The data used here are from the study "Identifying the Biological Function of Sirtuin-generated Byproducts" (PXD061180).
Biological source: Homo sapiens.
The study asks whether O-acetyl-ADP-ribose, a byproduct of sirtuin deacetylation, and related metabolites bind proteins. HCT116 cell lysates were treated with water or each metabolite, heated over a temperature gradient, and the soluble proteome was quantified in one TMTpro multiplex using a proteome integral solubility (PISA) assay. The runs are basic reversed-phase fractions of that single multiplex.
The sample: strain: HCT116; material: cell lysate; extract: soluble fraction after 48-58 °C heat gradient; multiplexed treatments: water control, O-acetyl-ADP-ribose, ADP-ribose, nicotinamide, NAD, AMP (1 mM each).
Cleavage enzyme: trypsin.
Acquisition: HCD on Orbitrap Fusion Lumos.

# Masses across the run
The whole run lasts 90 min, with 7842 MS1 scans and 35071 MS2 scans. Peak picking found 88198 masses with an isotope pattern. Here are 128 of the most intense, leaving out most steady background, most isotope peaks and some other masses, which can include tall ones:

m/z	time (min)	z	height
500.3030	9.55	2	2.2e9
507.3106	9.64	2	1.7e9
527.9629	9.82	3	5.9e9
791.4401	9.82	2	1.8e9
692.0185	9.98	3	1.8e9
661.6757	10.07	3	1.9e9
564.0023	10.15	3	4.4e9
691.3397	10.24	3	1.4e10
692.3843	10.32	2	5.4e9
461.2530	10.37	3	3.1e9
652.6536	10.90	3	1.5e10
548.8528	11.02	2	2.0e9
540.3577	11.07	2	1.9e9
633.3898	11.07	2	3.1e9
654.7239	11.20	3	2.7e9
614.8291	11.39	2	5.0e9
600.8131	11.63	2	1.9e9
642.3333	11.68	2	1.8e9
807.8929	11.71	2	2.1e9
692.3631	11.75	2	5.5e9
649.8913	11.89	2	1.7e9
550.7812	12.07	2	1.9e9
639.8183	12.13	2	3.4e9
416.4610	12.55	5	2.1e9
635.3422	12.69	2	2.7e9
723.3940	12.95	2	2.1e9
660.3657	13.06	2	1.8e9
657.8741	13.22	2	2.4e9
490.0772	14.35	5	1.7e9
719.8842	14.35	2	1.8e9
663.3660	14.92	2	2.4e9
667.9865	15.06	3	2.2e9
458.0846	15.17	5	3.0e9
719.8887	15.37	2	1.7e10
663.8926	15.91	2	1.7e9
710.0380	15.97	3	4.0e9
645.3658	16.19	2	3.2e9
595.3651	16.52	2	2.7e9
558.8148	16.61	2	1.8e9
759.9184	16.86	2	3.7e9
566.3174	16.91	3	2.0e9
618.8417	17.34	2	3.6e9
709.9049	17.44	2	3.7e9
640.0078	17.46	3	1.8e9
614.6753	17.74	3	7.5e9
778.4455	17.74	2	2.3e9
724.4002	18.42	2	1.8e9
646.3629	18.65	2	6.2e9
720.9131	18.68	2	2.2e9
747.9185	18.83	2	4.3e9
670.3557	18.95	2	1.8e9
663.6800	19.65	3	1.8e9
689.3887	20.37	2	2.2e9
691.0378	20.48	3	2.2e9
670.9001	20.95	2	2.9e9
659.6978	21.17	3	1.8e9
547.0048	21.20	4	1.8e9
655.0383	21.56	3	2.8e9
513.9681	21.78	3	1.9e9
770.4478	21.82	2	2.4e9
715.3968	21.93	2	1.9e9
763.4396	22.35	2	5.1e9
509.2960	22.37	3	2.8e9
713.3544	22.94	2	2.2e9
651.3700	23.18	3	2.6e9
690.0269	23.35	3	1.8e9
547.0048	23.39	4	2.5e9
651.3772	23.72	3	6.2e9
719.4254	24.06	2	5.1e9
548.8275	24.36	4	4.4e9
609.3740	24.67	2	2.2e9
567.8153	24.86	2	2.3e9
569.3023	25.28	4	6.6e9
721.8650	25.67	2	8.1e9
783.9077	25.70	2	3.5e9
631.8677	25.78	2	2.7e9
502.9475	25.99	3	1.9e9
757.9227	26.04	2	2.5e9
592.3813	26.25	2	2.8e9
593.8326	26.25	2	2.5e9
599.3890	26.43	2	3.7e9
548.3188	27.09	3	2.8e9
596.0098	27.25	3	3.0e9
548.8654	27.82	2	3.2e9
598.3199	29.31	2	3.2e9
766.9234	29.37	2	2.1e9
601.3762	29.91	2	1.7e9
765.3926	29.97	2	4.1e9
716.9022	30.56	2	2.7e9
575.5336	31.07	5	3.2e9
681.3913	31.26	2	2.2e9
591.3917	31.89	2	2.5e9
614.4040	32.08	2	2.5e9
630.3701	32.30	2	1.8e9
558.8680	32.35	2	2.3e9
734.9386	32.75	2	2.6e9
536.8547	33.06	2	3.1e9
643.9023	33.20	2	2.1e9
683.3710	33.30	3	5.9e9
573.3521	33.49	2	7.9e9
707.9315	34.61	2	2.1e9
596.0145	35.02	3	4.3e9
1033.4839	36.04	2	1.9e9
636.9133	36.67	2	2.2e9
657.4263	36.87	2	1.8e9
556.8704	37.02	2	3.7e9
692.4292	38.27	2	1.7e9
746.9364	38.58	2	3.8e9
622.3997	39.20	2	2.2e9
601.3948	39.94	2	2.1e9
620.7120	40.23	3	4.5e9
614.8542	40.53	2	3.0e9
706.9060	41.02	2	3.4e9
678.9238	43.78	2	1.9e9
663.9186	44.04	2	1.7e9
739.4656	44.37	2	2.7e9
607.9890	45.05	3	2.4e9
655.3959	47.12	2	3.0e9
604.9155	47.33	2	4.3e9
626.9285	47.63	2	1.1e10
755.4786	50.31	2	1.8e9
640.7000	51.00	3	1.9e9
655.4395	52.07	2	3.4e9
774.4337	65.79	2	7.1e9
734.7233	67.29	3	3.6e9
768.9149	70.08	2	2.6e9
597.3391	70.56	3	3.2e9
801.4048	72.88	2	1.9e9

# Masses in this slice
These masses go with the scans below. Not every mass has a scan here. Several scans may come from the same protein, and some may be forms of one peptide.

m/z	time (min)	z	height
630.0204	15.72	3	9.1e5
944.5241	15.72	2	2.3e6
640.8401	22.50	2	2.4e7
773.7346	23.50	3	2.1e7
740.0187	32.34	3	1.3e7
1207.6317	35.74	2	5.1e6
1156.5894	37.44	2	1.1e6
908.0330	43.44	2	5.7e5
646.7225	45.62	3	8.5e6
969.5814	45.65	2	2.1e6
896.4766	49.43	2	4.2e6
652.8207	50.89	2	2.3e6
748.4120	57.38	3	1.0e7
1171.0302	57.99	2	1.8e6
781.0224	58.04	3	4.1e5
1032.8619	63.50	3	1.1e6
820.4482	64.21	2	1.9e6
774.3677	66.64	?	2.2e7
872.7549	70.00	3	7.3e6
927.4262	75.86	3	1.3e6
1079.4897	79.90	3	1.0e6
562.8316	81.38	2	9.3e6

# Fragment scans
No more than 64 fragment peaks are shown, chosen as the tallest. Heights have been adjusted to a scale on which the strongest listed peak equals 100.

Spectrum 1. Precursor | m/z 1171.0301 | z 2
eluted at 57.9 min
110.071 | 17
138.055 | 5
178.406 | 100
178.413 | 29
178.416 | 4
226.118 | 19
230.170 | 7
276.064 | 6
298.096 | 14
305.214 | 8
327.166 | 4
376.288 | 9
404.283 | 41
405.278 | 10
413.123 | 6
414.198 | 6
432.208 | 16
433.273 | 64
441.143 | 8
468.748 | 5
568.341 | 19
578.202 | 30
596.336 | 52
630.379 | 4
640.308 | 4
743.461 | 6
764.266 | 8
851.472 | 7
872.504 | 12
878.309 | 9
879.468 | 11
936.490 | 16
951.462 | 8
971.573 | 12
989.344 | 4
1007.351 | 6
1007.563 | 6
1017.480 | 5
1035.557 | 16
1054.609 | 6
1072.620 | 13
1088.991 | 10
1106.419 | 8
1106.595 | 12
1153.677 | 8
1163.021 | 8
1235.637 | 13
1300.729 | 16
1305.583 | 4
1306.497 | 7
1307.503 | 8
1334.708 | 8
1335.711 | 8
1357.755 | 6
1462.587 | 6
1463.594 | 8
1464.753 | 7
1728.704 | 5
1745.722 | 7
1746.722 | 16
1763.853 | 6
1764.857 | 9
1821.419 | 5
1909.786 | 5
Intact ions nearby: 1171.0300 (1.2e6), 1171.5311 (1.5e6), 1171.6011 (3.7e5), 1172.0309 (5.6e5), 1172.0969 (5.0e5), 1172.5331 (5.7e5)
ID: (+304.21)-QYPWGVAEVENGEHC(+57.02)DF
Probability correct: 0.99
From: Septin-7 (SEPTIN7, Q16181)
Identified fragments: 441.143 y3, 578.202 y4, 764.266 y6, 878.309 y7, 1007.351 y8, 1106.419 y9, 1306.497 y11, 1462.587 y13, 1745.722 y15, 433.273 b1, 596.336 b2, 879.468 b4, 936.490 b5, 1035.557 b6, 1106.595 b7, 1235.637 b8, 1334.708 b9, 1763.853 b13, 989.344 y8-18, 1728.704 y15-17, 405.278 a1, 568.341 a2, 851.472 a4, 1007.563 a6, 276.064 int C(+57.02)D, 298.096 int HC(+57.02), 413.123 int HC(+57.02)D, 640.308 int PWGVAE, 110.071 H immonium, 305.214 tag ion, 1307.503 y11 M+1, 1335.711 b9 M+1, 1463.594 y13 M+1, 1764.857 b13 M+1

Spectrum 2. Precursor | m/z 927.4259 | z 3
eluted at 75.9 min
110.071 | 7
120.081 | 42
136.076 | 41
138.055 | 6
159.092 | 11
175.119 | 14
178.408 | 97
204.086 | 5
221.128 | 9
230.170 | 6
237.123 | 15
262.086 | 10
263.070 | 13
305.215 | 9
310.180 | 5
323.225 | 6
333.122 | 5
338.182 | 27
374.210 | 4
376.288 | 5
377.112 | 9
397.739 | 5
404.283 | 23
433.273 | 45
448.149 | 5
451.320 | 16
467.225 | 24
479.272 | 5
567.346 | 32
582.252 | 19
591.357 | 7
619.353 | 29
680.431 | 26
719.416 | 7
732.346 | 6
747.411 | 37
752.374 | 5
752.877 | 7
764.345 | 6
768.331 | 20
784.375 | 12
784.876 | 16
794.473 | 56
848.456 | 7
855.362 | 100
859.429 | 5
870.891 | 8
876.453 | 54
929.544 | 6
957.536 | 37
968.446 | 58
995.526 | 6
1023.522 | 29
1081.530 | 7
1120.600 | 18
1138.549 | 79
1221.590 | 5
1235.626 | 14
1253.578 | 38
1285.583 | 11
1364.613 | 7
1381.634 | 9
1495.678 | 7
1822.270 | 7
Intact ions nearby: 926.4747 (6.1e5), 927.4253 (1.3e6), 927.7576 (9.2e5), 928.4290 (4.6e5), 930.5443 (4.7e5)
ID: (+304.21)-QWQEFDM(+15.99)NQDGLISWDEYR
Probability correct: 0.99
From: Isoform 2 of Calumenin (CALU, O43852-2) (or a close relative)
Identified fragments: 175.119 y1, 338.182 y2, 467.225 y3, 582.252 y4, 768.331 y5, 855.362 y6, 968.446 y7, 1081.530 y8, 1253.578 y10, 1381.634 y11, 1495.678 y12, 433.273 b1, 619.353 b2, 747.411 b3, 876.453 b4, 1023.522 b5, 1138.549 b6, 1285.583 b7, 1364.613 y11-17, 859.429 b4-17, 1221.590 b7-64, 591.357 a2, 719.416 a3, 848.456 a4, 995.526 a5, 262.086 int M(+15.99)N, 263.070 int DM(+15.99), 377.112 int DM(+15.99)N, 120.081 F immonium, 136.076 Y immonium, 159.092 W immonium, 305.215 tag ion

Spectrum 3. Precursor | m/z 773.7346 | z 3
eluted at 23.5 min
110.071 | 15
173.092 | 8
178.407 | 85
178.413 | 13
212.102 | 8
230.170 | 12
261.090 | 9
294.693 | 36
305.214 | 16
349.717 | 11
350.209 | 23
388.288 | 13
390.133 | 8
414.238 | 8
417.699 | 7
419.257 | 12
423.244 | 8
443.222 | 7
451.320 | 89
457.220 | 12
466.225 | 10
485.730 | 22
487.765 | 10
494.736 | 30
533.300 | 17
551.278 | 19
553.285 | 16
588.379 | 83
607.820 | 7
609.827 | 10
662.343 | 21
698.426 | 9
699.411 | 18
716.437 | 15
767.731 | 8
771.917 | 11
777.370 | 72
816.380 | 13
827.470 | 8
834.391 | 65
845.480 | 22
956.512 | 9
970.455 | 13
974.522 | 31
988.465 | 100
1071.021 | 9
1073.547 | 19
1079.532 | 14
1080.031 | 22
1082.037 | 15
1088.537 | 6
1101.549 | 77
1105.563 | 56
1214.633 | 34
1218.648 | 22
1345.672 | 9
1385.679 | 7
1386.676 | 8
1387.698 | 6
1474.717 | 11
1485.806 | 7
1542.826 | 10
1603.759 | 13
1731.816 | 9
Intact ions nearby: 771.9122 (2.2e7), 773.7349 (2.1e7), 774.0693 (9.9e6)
ID: (+304.21)-NNEDGPGLIMEEQHK(+304.21)
Probability correct: 0.99
From: tRNA N(3)-cytidine methyltransferase METTL2A (METTL2A, Q96IZ6) (or a close relative)
Identified fragments: 451.320 y1, 588.379 y2, 294.693 y2^2, 716.437 y3, 845.480 y4, 423.244 y4^2, 974.522 y5, 487.765 y5^2, 1105.563 y6, 553.285 y6^2, 1218.648 y7, 609.827 y7^2, 1485.806 y10, 1542.826 y11, 771.917 y11^2, 419.257 b1, 533.300 b2, 662.343 b3, 777.370 b4, 834.391 b5, 988.465 b7, 1101.549 b8, 1214.633 b9, 1345.672 b10, 1474.717 b11, 1603.759 b12, 1731.816 b13, 698.426 y3-18, 699.411 y3-17, 350.209 y3-17^2, 827.470 y4-18, 414.238 y4-18^2, 956.512 y5-18, 1088.537 y6-17, 816.380 b5-18, 970.455 b7-18, 1073.547 a8, 767.731 parent-18^3, 212.102 int GPG, 261.090 int ME, 390.133 int MEE, 110.071 H immonium, 305.214 tag ion

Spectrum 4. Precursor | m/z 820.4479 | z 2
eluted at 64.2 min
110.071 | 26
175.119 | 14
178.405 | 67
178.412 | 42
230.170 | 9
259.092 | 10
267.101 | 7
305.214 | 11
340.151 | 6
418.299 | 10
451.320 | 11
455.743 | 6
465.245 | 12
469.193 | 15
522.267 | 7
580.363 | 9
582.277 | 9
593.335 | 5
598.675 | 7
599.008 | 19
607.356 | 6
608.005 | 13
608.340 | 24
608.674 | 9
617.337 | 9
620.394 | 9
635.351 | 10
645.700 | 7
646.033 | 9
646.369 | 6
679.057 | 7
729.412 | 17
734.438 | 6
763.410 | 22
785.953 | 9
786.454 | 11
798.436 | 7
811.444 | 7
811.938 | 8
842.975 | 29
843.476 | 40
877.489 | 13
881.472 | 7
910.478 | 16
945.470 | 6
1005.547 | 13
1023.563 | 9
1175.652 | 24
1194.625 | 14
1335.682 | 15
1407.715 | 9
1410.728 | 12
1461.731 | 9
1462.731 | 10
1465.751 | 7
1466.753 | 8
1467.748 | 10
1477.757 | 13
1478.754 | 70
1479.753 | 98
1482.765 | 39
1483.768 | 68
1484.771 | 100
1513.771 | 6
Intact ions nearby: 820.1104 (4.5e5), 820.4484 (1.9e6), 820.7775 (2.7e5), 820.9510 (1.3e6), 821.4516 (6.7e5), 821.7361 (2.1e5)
ID: (+304.21)-C(+57.02)GLQFLGNIASR
Probability correct: 0.99
From: Ataxin-10 (ATXN10, Q9UBB4)
Identified fragments: 175.119 y1, 617.337 y6, 877.489 y8, 1005.547 y9, 1175.652 y11, 465.245 b1, 522.267 b2, 635.351 b3, 763.410 b4, 910.478 b5, 1023.563 b6, 1194.625 b8, 607.356 a3, 811.444 parent-18^2, 811.938 parent-17^2, 305.214 tag ion

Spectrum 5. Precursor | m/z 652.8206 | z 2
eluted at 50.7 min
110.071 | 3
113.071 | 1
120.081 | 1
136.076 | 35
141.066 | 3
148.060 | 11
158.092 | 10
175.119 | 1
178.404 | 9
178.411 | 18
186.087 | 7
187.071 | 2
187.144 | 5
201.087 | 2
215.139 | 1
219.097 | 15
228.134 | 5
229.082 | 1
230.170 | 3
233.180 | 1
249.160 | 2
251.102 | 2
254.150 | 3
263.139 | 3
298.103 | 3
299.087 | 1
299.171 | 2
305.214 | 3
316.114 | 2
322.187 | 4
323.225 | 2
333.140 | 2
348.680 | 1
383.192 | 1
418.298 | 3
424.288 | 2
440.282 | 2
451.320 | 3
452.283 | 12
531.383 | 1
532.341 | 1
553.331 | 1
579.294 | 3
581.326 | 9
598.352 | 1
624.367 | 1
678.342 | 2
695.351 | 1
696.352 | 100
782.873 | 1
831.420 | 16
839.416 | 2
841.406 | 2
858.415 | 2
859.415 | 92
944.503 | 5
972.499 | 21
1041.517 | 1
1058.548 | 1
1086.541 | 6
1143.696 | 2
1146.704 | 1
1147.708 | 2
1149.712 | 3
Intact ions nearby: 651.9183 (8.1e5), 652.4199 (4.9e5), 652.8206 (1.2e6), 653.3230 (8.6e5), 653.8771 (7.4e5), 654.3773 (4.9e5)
ID: (+304.21)-FEDYLNAE
Probability correct: 0.99
From: Septin-7 (SEPTIN7, Q16181)
Identified fragments: 148.060 y1, 219.097 y2, 333.140 y3, 452.283 b1, 581.326 b2, 696.352 b3, 859.415 b4, 972.499 b5, 1086.541 b6, 201.087 y2-18, 316.114 y3-17, 678.342 b3-18, 841.406 b4-18, 424.288 a1, 553.331 a2, 831.420 a4, 944.503 a5, 1058.548 a6, 158.092 int NA-28, 186.087 int NA, 228.134 int LN, 299.171 int LNA, 120.081 F immonium, 136.076 Y immonium, 305.214 tag ion

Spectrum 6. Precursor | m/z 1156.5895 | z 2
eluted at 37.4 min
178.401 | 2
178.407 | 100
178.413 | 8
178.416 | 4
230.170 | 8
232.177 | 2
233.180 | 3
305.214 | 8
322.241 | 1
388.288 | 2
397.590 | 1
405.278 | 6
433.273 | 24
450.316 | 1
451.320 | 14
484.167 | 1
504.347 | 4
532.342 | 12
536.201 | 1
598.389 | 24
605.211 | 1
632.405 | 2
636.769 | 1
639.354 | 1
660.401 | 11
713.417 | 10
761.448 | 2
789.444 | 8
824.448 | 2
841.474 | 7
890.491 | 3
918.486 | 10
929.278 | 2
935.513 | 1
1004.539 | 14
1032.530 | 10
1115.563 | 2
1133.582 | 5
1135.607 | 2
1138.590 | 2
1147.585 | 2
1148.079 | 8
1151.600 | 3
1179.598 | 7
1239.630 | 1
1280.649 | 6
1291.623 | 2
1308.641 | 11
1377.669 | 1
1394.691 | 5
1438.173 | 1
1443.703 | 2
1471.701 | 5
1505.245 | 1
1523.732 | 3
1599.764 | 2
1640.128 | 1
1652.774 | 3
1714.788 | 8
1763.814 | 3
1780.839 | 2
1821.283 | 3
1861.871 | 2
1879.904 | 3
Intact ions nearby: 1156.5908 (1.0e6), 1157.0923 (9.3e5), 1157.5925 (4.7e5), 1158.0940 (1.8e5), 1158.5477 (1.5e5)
ID: (+304.21)-QVQEENFEYQDFK(+304.21)
Probability correct: 0.99
From: Kinesin-like protein KIF14 (KIF14, Q15058)
Identified fragments: 451.320 y1, 598.389 y2, 713.417 y3, 841.474 y4, 1004.539 y5, 1133.582 y6, 1280.649 y7, 1394.691 y8, 1523.732 y9, 1652.774 y10, 1780.839 y11, 1879.904 y12, 433.273 b1, 532.342 b2, 660.401 b3, 789.444 b4, 918.486 b5, 1032.530 b6, 1179.598 b7, 1308.641 b8, 1471.701 b9, 1599.764 b10, 1714.788 b11, 1861.871 b12, 824.448 y4-17, 1115.563 y6-18, 1377.669 y8-17, 1763.814 y11-17, 1291.623 b8-17, 405.278 a1, 504.347 a2, 632.405 a3, 761.448 a4, 890.491 a5, 1151.600 a7, 1443.703 a9, 1147.585 parent-18^2, 1148.079 parent-17^2, 536.201 int EYQD, 305.214 tag ion

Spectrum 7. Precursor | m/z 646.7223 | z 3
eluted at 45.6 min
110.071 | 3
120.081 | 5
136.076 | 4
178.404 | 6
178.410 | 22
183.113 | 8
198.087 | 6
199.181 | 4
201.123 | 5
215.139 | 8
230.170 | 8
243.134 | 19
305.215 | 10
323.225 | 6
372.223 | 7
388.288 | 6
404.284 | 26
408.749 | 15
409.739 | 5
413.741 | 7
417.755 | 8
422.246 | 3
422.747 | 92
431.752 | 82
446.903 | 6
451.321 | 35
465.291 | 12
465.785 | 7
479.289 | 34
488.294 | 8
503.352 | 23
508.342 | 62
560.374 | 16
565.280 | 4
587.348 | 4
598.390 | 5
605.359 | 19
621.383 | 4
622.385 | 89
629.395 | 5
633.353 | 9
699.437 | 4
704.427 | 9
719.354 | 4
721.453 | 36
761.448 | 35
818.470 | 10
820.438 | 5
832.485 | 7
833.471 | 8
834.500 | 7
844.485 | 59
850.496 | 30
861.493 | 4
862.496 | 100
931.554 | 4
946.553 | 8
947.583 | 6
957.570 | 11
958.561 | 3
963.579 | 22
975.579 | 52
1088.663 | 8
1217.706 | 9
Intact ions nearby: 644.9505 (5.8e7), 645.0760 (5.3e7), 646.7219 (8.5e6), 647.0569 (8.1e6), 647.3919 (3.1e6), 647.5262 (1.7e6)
ID: (+304.21)-VVGSNTIIEVNGK(+304.21)
Probability correct: 0.99
From: Septin-7 (SEPTIN7, Q16181)
Identified fragments: 451.321 y1, 508.342 y2, 622.385 y3, 721.453 y4, 850.496 y5, 963.579 y6, 404.284 b1, 503.352 b2, 560.374 b3, 761.448 b5, 862.496 b6, 975.579 b7, 1088.663 b8, 1217.706 b9, 605.359 y3-17, 704.427 y4-17, 832.485 y5-18, 833.471 y5-17, 946.553 y6-17, 629.395 b4-18, 844.485 b6-18, 957.570 b7-18, 958.561 b7-17, 834.500 a6, 947.583 a7, 215.139 int TI, 243.134 int IE, 305.215 tag ion

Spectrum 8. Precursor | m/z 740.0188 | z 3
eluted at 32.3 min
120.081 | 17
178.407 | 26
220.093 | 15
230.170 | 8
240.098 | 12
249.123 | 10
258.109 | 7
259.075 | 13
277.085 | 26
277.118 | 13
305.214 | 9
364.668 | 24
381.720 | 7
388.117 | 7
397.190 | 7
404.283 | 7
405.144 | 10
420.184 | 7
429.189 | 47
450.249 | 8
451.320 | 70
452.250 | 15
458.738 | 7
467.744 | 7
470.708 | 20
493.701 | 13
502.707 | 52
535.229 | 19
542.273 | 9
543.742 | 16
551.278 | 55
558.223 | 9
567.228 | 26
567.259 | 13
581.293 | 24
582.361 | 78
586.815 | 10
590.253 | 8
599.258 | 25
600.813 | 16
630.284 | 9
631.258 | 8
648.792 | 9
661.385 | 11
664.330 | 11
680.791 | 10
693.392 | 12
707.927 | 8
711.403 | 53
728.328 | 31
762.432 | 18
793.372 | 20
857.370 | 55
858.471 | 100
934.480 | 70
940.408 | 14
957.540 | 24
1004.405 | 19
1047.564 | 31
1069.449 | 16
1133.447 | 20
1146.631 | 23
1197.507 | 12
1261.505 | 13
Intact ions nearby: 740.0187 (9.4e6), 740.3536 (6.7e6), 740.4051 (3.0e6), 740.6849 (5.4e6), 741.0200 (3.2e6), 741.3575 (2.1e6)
ID: (+304.21)-M(+31.99)EMEM(+15.99)EQVFEMK(+304.21)
Probability correct: 0.65
Next best: (+304.21)-MEM(+31.99)EM(+15.99)EQVFEMK(+304.21), probability 0.25
From: Septin-7 (SEPTIN7, Q16181)
Identified fragments, assuming the first: 451.320 y1, 582.361 y2, 711.403 y3, 858.471 y4, 957.540 y5, 728.328 b3, 857.370 b4, 1004.405 b5, 1133.447 b6, 1261.505 b7, 693.392 y3-18, 940.408 b5-64, 1069.449 b6-64, 1197.507 b7-64, 405.144 int M(+15.99)EQ, 120.081 F immonium, 305.214 tag ion

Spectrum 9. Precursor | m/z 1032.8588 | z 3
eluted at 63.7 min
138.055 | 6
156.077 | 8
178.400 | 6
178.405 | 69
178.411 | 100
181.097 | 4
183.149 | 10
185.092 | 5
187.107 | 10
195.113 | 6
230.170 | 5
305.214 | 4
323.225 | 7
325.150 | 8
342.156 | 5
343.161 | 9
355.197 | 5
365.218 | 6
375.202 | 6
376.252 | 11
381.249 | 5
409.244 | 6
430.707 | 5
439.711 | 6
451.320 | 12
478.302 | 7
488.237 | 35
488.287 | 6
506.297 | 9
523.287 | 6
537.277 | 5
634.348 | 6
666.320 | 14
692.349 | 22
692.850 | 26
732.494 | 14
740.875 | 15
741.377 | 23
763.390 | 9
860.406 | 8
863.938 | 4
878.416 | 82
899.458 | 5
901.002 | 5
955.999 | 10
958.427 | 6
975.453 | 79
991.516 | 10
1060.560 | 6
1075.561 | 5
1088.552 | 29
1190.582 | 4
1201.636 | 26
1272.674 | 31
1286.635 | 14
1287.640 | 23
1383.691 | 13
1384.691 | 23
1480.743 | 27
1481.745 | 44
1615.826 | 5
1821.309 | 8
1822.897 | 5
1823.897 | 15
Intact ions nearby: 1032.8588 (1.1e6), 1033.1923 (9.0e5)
ID: (+304.21)-AGSNEDPILAPSGTPPPTIPPDETFGGR at M+2
Probability correct: 0.99
From: Proline-, glutamic acid- and leucine-rich protein 1 (PELP1, Q8IZL8)
Identified fragments: 537.277 y5, 666.320 y6, 1286.635 y12, 1383.691 y13, 692.349 y13^2, 1480.743 y14, 740.875 y14^2, 1822.897 y18, 1060.560 y21^2, 376.252 b1, 634.348 b4, 763.390 b5, 878.416 b6, 1088.552 b8, 1201.636 b9, 1272.674 b10, 325.150 y6-17^2, 860.406 b6-18, 185.092 int PS, 195.113 int PP, 343.161 int PSGT, 409.244 int PPTI, 506.297 int PPPTI, 305.214 tag ion, 692.850 y13^2 M+1, 741.377 y14^2 M+1, 1287.640 y12 M+1, 1384.691 y13 M+1, 1481.745 y14 M+1, 1823.897 y18 M+1

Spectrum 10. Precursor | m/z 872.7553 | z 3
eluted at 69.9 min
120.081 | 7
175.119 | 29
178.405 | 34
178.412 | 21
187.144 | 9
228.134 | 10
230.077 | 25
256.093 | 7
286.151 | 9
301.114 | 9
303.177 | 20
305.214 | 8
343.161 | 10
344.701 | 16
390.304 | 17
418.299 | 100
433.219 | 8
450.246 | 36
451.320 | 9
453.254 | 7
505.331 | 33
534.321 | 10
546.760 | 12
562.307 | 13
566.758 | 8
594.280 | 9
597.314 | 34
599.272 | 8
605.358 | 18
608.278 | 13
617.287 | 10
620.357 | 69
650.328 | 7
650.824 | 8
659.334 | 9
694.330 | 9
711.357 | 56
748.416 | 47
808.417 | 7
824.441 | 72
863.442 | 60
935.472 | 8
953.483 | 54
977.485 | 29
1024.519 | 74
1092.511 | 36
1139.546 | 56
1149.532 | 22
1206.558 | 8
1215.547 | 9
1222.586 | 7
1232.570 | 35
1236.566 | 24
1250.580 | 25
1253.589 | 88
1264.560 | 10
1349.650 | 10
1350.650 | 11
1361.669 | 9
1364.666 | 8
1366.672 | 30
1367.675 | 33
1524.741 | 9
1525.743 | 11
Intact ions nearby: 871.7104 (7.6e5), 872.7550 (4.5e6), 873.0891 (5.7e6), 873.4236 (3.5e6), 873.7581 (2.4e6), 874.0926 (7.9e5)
ID: (+304.21)-ISDQDNDGTLNDAELNFFQR
Probability correct: 0.99
From: Mitochondrial Rho GTPase 1 (RHOT1, Q8IXI2)
Identified fragments: 175.119 y1, 303.177 y2, 450.246 y3, 597.314 y4, 711.357 y5, 824.441 y6, 953.483 y7, 1024.519 y8, 1139.546 y9, 1253.589 y10, 1366.672 y11, 1524.741 y13, 418.299 b1, 505.331 b2, 620.357 b3, 748.416 b4, 863.442 b5, 977.485 b6, 1092.511 b7, 1149.532 b8, 1250.580 b9, 286.151 y2-17, 433.219 y3-17, 694.330 y5-17, 935.472 y7-18, 1236.566 y10-17, 1349.650 y11-17, 1232.570 b9-18, 390.304 a1, 1222.586 a9, 228.134 int LN, 230.077 int DN, 301.114 int NDA, 343.161 int LND, 120.081 F immonium, 305.214 tag ion, 1350.650 y11-17 M+1, 1367.675 y11 M+1, 1525.743 y13 M+1

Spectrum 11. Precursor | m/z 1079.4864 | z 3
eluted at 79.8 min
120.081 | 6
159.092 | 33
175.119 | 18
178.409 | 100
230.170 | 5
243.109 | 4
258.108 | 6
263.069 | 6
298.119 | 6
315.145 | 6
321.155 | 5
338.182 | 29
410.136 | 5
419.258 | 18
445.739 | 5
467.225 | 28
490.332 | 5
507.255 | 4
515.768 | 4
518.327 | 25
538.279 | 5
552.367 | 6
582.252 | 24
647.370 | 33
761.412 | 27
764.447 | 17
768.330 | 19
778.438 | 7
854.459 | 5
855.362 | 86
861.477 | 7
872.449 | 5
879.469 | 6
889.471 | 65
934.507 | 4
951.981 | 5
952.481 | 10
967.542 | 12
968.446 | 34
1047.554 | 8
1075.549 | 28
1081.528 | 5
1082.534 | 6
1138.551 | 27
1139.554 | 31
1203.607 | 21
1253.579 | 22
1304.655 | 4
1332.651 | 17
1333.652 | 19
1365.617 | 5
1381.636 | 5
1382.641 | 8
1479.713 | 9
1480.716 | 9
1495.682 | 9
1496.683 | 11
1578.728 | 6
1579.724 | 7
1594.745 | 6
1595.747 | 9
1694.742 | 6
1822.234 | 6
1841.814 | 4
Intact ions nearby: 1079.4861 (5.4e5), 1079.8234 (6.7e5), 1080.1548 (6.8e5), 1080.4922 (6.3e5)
Compared with scan 2, this peptide measures about 456.18 Da heavier. The peaks in common include that scan's y4, y5, y6, y7, y8, y10, y11 and y12. Shifted by that mass: that scan's b1 to 889.471 (b5 here), b2 to 1075.549 (b6 here), b3 to 1203.607 (b7 here), b4 to 1332.651 (b8 here), b5 to 1479.713 (b9 here).
ID: (+304.21)-NVENQWQEFDM(+15.99)NQDGLISWDEYR
Probability correct: 0.99
From: Isoform 2 of Calumenin (CALU, O43852-2) (or a close relative)
Identified fragments: 175.119 y1, 338.182 y2, 467.225 y3, 582.252 y4, 768.330 y5, 855.362 y6, 968.446 y7, 1081.528 y8, 1138.551 y9, 1253.579 y10, 1381.636 y11, 1495.682 y12, 419.258 b1, 518.327 b2, 647.370 b3, 761.412 b4, 889.471 b5, 1075.549 b6, 1203.607 b7, 1332.651 b8, 1479.713 b9, 1594.745 b10, 321.155 y2-17, 1578.728 y13-64, 872.449 b5-17, 490.332 a2, 861.477 a5, 1047.554 a6, 1304.655 a8, 243.109 int NQ, 258.108 int QE, 263.069 int DM(+15.99), 315.145 int QW, 410.136 int FDM(+15.99), 120.081 F immonium, 159.092 W immonium, 1082.534 y8 M+1, 1139.554 y9 M+1, 1333.652 b8 M+1, 1480.716 b9 M+1, 1496.683 y12 M+1, 1579.724 y13-64 M+1, 1595.747 b10 M+1

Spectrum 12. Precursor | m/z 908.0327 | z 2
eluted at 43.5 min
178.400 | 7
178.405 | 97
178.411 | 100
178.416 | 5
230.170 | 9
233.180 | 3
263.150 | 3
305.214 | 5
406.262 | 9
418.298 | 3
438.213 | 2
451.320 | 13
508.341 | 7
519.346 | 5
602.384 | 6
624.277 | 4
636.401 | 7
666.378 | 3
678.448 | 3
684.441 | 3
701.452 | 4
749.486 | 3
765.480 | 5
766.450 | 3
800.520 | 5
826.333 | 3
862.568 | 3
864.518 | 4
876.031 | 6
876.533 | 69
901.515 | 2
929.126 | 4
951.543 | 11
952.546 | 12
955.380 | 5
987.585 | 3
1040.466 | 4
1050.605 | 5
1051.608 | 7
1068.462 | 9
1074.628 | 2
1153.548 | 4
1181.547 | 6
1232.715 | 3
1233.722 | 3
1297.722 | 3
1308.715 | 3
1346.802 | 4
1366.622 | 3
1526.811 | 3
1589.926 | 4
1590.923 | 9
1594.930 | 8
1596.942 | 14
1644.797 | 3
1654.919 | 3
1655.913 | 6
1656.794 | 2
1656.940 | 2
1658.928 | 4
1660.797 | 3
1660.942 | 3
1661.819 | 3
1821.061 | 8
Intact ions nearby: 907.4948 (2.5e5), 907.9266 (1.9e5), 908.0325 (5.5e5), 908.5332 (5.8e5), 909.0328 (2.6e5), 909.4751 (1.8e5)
ID: (+304.21)-TLM(+15.99)VVGESGLGK(+304.21)
Probability correct: 0.90
From: Septin-7 (SEPTIN7, Q16181) (or a close relative)
Identified fragments: 451.320 y1, 508.341 y2, 678.448 y4, 765.480 y5, 951.543 y7, 1050.605 y8, 406.262 b1, 519.346 b2, 666.378 b3, 864.518 b5, 1232.715 y10-64, 602.384 b3-64, 701.452 b4-64, 800.520 b5-64, 876.031 parent-64^2, 305.214 tag ion, 952.546 y7 M+1, 1233.722 y10-64 M+1

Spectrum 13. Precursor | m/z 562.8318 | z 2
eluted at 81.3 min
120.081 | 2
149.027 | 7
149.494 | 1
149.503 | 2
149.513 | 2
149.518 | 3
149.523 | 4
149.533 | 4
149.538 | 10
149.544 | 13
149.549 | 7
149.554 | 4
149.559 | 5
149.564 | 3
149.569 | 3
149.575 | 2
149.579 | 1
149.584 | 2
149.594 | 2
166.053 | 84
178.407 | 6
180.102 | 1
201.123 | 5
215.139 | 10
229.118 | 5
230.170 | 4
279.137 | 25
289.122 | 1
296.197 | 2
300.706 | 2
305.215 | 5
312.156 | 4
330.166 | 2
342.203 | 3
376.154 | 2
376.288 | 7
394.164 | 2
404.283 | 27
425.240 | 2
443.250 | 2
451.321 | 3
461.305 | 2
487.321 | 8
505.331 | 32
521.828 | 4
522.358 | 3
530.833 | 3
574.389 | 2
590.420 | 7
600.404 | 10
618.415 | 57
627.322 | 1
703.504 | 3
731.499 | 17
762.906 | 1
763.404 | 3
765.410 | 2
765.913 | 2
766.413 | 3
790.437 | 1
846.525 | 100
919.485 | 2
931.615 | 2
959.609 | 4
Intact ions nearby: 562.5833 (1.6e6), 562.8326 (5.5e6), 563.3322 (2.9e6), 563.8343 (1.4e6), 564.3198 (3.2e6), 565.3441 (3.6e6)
ID: (+304.21)-VTLLDLM(+15.99)
Probability correct: 0.99
From: Ataxin-10 (ATXN10, Q9UBB4)
Identified fragments: 166.053 y1, 279.137 y2, 394.164 y3, 404.283 b1, 505.331 b2, 618.415 b3, 731.499 b4, 846.525 b5, 959.609 b6, 215.139 y2-64, 330.166 y3-64, 376.154 y3-18, 443.250 y4-64, 487.321 b2-18, 600.404 b3-18, 376.288 a1, 590.420 a3, 703.504 a4, 931.615 a6, 530.833 parent-64^2, 201.123 int LD-28, 229.118 int LD, 342.203 int LLD, 305.215 tag ion

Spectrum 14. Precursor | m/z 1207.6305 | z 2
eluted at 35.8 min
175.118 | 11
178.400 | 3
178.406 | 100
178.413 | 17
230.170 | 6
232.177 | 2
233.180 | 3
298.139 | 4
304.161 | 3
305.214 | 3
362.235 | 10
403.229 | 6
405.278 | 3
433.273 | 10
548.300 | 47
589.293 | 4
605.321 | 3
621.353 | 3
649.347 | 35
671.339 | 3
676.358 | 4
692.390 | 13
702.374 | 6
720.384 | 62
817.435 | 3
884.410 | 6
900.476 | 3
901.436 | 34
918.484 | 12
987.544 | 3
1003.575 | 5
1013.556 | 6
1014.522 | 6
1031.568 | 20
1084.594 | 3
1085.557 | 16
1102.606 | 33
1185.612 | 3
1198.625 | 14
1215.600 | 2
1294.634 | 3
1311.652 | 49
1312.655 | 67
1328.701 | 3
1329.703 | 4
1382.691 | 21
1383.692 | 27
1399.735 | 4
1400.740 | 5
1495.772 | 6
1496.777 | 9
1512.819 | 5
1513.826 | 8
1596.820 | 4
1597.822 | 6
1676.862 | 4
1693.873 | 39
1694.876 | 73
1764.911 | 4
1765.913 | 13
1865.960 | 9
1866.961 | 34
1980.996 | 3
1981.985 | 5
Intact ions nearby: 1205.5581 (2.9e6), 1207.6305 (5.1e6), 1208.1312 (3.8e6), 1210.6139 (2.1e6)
ID: (+304.21)-GADTAPTLAPEALPSQGEVER at M+1
Probability correct: 0.99
From: Proline-, glutamic acid- and leucine-rich protein 1 (PELP1, Q8IZL8)
Identified fragments: 175.118 y1, 304.161 y2, 403.229 y3, 589.293 y5, 901.436 y8, 1014.522 y9, 1085.557 y10, 1311.652 y12, 1382.691 y13, 1495.772 y14, 1596.820 y15, 1693.873 y16, 1764.911 y17, 1865.960 y18, 1980.996 y19, 362.235 b1, 433.273 b2, 548.300 b3, 649.347 b4, 720.384 b5, 817.435 b6, 918.484 b7, 1031.568 b8, 1102.606 b9, 1328.701 b11, 1399.735 b12, 1512.819 b13, 884.410 y8-17, 1294.634 y12-17, 702.374 b5-18, 900.476 b7-18, 1013.556 b8-18, 1084.594 b9-18, 405.278 a2, 621.353 a4, 692.390 a5, 1003.575 a8, 1198.625 parent-17^2, 298.139 int APE, 305.214 tag ion, 1312.655 y12 M+1, 1329.703 b11 M+1, 1383.692 y13 M+1, 1400.740 b12 M+1, 1496.777 y14 M+1, 1513.826 b13 M+1, 1597.822 y15 M+1, 1694.876 y16 M+1, 1765.913 y17 M+1, 1866.961 y18 M+1, 1981.985 y19 M+1

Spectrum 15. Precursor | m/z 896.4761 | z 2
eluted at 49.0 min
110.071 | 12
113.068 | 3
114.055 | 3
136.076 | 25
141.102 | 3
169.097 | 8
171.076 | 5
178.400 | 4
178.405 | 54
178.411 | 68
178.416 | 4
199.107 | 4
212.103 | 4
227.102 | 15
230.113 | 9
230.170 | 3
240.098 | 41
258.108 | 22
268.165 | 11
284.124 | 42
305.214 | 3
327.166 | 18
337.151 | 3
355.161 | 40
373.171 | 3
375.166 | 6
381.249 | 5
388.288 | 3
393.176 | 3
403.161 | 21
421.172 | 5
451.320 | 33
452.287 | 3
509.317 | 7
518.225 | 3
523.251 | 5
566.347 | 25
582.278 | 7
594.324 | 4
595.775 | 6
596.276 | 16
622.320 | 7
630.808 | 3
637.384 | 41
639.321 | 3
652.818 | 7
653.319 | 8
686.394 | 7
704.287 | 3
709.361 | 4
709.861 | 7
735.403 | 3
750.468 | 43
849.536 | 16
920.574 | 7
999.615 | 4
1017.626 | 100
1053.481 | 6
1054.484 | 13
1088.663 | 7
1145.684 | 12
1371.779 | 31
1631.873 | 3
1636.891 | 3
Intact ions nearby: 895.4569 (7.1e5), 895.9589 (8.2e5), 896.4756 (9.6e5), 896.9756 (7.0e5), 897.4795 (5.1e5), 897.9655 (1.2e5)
ID: (+42.01)-AGSYPEGAPAVLADK(+304.21)
Probability correct: 0.99
From: tRNA N(3)-cytidine methyltransferase METTL2A (METTL2A, Q96IZ6)
Identified fragments: 451.320 y1, 566.347 y2, 637.384 y3, 750.468 y4, 849.536 y5, 920.574 y6, 1017.626 y7, 509.317 y7^2, 1088.663 y8, 1145.684 y9, 1371.779 y11, 686.394 y11^2, 114.055 b1, 171.076 b2, 258.108 b3, 421.172 b4, 518.225 b5, 704.287 b7, 999.615 y7-18, 240.098 b3-18, 403.161 b4-18, 230.113 a3, 393.176 a4, 141.102 int AP-28, 169.097 int AP, 199.107 int PE-28, 227.102 int PE, 268.165 int PAV, 284.124 int PEG, 355.161 int PEGA, 381.249 int PAVL, 452.287 int PAVLA, 523.251 int PEGAPA, 136.076 Y immonium, 305.214 tag ion

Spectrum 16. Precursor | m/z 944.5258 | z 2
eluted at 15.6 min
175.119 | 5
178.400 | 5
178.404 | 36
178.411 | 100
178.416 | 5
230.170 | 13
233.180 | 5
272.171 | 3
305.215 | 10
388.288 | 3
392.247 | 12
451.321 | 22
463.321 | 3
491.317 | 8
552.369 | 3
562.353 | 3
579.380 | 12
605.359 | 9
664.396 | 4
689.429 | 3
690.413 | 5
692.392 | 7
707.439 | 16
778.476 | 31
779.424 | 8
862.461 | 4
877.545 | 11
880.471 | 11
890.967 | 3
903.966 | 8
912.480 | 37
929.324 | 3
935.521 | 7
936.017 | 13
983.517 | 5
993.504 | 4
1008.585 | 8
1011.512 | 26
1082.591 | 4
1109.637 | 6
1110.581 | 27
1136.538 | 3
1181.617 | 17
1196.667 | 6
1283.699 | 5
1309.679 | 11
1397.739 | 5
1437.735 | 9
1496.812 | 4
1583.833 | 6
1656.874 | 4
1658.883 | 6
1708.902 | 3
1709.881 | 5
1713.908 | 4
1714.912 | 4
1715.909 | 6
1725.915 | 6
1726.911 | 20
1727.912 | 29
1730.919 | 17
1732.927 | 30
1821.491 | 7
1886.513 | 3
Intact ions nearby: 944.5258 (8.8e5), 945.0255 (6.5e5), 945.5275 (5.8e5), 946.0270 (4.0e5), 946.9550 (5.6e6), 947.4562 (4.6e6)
ID: (+304.21)-SVNSSTMVAQQK(+304.21)
Probability correct: 0.99
From: Septin-7 (SEPTIN7, Q16181)
Identified fragments: 451.321 y1, 579.380 y2, 707.439 y3, 778.476 y4, 877.545 y5, 1008.585 y6, 1109.637 y7, 1196.667 y8, 1283.699 y9, 1397.739 y10, 1496.812 y11, 392.247 b1, 491.317 b2, 605.359 b3, 692.392 b4, 779.424 b5, 880.471 b6, 1011.512 b7, 1110.581 b8, 1181.617 b9, 1309.679 b10, 1437.735 b11, 562.353 y2-17, 689.429 y3-18, 690.413 y3-17, 862.461 b6-18, 993.504 b7-18, 463.321 a2, 664.396 a4, 983.517 a7, 1082.591 a8, 935.521 parent-18^2, 936.017 parent-17^2, 305.215 tag ion

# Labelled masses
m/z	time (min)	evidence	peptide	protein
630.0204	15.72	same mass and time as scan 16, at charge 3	(+304.21)-SVNSSTMVAQQK(+304.21)	SEPTIN7
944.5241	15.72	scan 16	(+304.21)-SVNSSTMVAQQK(+304.21)	SEPTIN7
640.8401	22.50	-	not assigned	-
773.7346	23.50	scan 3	(+304.21)-NNEDGPGLIMEEQHK(+304.21)	METTL2A (or a close relative)
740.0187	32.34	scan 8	(+304.21)-M(+31.99)EMEM(+15.99)EQVFEMK(+304.21) (site uncertain)	SEPTIN7
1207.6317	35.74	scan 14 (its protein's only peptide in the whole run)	(+304.21)-GADTAPTLAPEALPSQGEVER at M+1	PELP1 (rests on one peptide)
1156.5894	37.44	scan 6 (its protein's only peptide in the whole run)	(+304.21)-QVQEENFEYQDFK(+304.21)	KIF14 (rests on one peptide)
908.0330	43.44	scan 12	(+304.21)-TLM(+15.99)VVGESGLGK(+304.21)	SEPTIN7 (or a close relative)
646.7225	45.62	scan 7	(+304.21)-VVGSNTIIEVNGK(+304.21)	SEPTIN7
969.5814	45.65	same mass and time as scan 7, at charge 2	(+304.21)-VVGSNTIIEVNGK(+304.21)	SEPTIN7
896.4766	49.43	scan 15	(+42.01)-AGSYPEGAPAVLADK(+304.21)	METTL2A
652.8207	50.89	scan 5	(+304.21)-FEDYLNAE	SEPTIN7
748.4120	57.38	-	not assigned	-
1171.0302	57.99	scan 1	(+304.21)-QYPWGVAEVENGEHC(+57.02)DF	SEPTIN7
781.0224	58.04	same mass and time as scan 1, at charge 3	(+304.21)-QYPWGVAEVENGEHC(+57.02)DF	SEPTIN7
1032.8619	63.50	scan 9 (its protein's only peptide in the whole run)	(+304.21)-AGSNEDPILAPSGTPPPTIPPDETFGGR at M+2	PELP1 (rests on one peptide)
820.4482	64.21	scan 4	(+304.21)-C(+57.02)GLQFLGNIASR	ATXN10
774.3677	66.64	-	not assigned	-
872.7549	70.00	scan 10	(+304.21)-ISDQDNDGTLNDAELNFFQR	RHOT1
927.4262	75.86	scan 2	(+304.21)-QWQEFDM(+15.99)NQDGLISWDEYR	CALU (or a close relative)
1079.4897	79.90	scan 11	(+304.21)-NVENQWQEFDM(+15.99)NQDGLISWDEYR	CALU (or a close relative)
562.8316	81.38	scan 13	(+304.21)-VTLLDLM(+15.99)	ATXN10

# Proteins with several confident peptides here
- Scans 1, 5, 7, 8, 12 and 16: 6 peptides of Septin-7 (SEPTIN7, Q16181). These scans cover residues 14-25, 52-63, 138-145, 248-260, 266-282 and 353-364 of its 437 residues. 1 of the peptides could also come from a close relative.
- Scans 2 and 11: 2 peptides of Isoform 2 of Calumenin (CALU, O43852-2). These scans cover residues 108-130 of its 315 residues. Each could also come from a close relative.
- Scans 3 and 15: 2 peptides of tRNA N(3)-cytidine methyltransferase METTL2A (METTL2A, Q96IZ6). These scans cover residues 2-16 and 128-142 of its 378 residues. 1 of the peptides could also come from a close relative.
- Scans 4 and 13: 2 peptides of Ataxin-10 (ATXN10, Q9UBB4). These scans cover residues 134-145 and 244-250 of its 475 residues.
- Scans 9 and 14: 2 peptides of Proline-, glutamic acid- and leucine-rich protein 1 (PELP1, Q8IZL8). These scans cover residues 732-759 and 1019-1039 of its 1130 residues.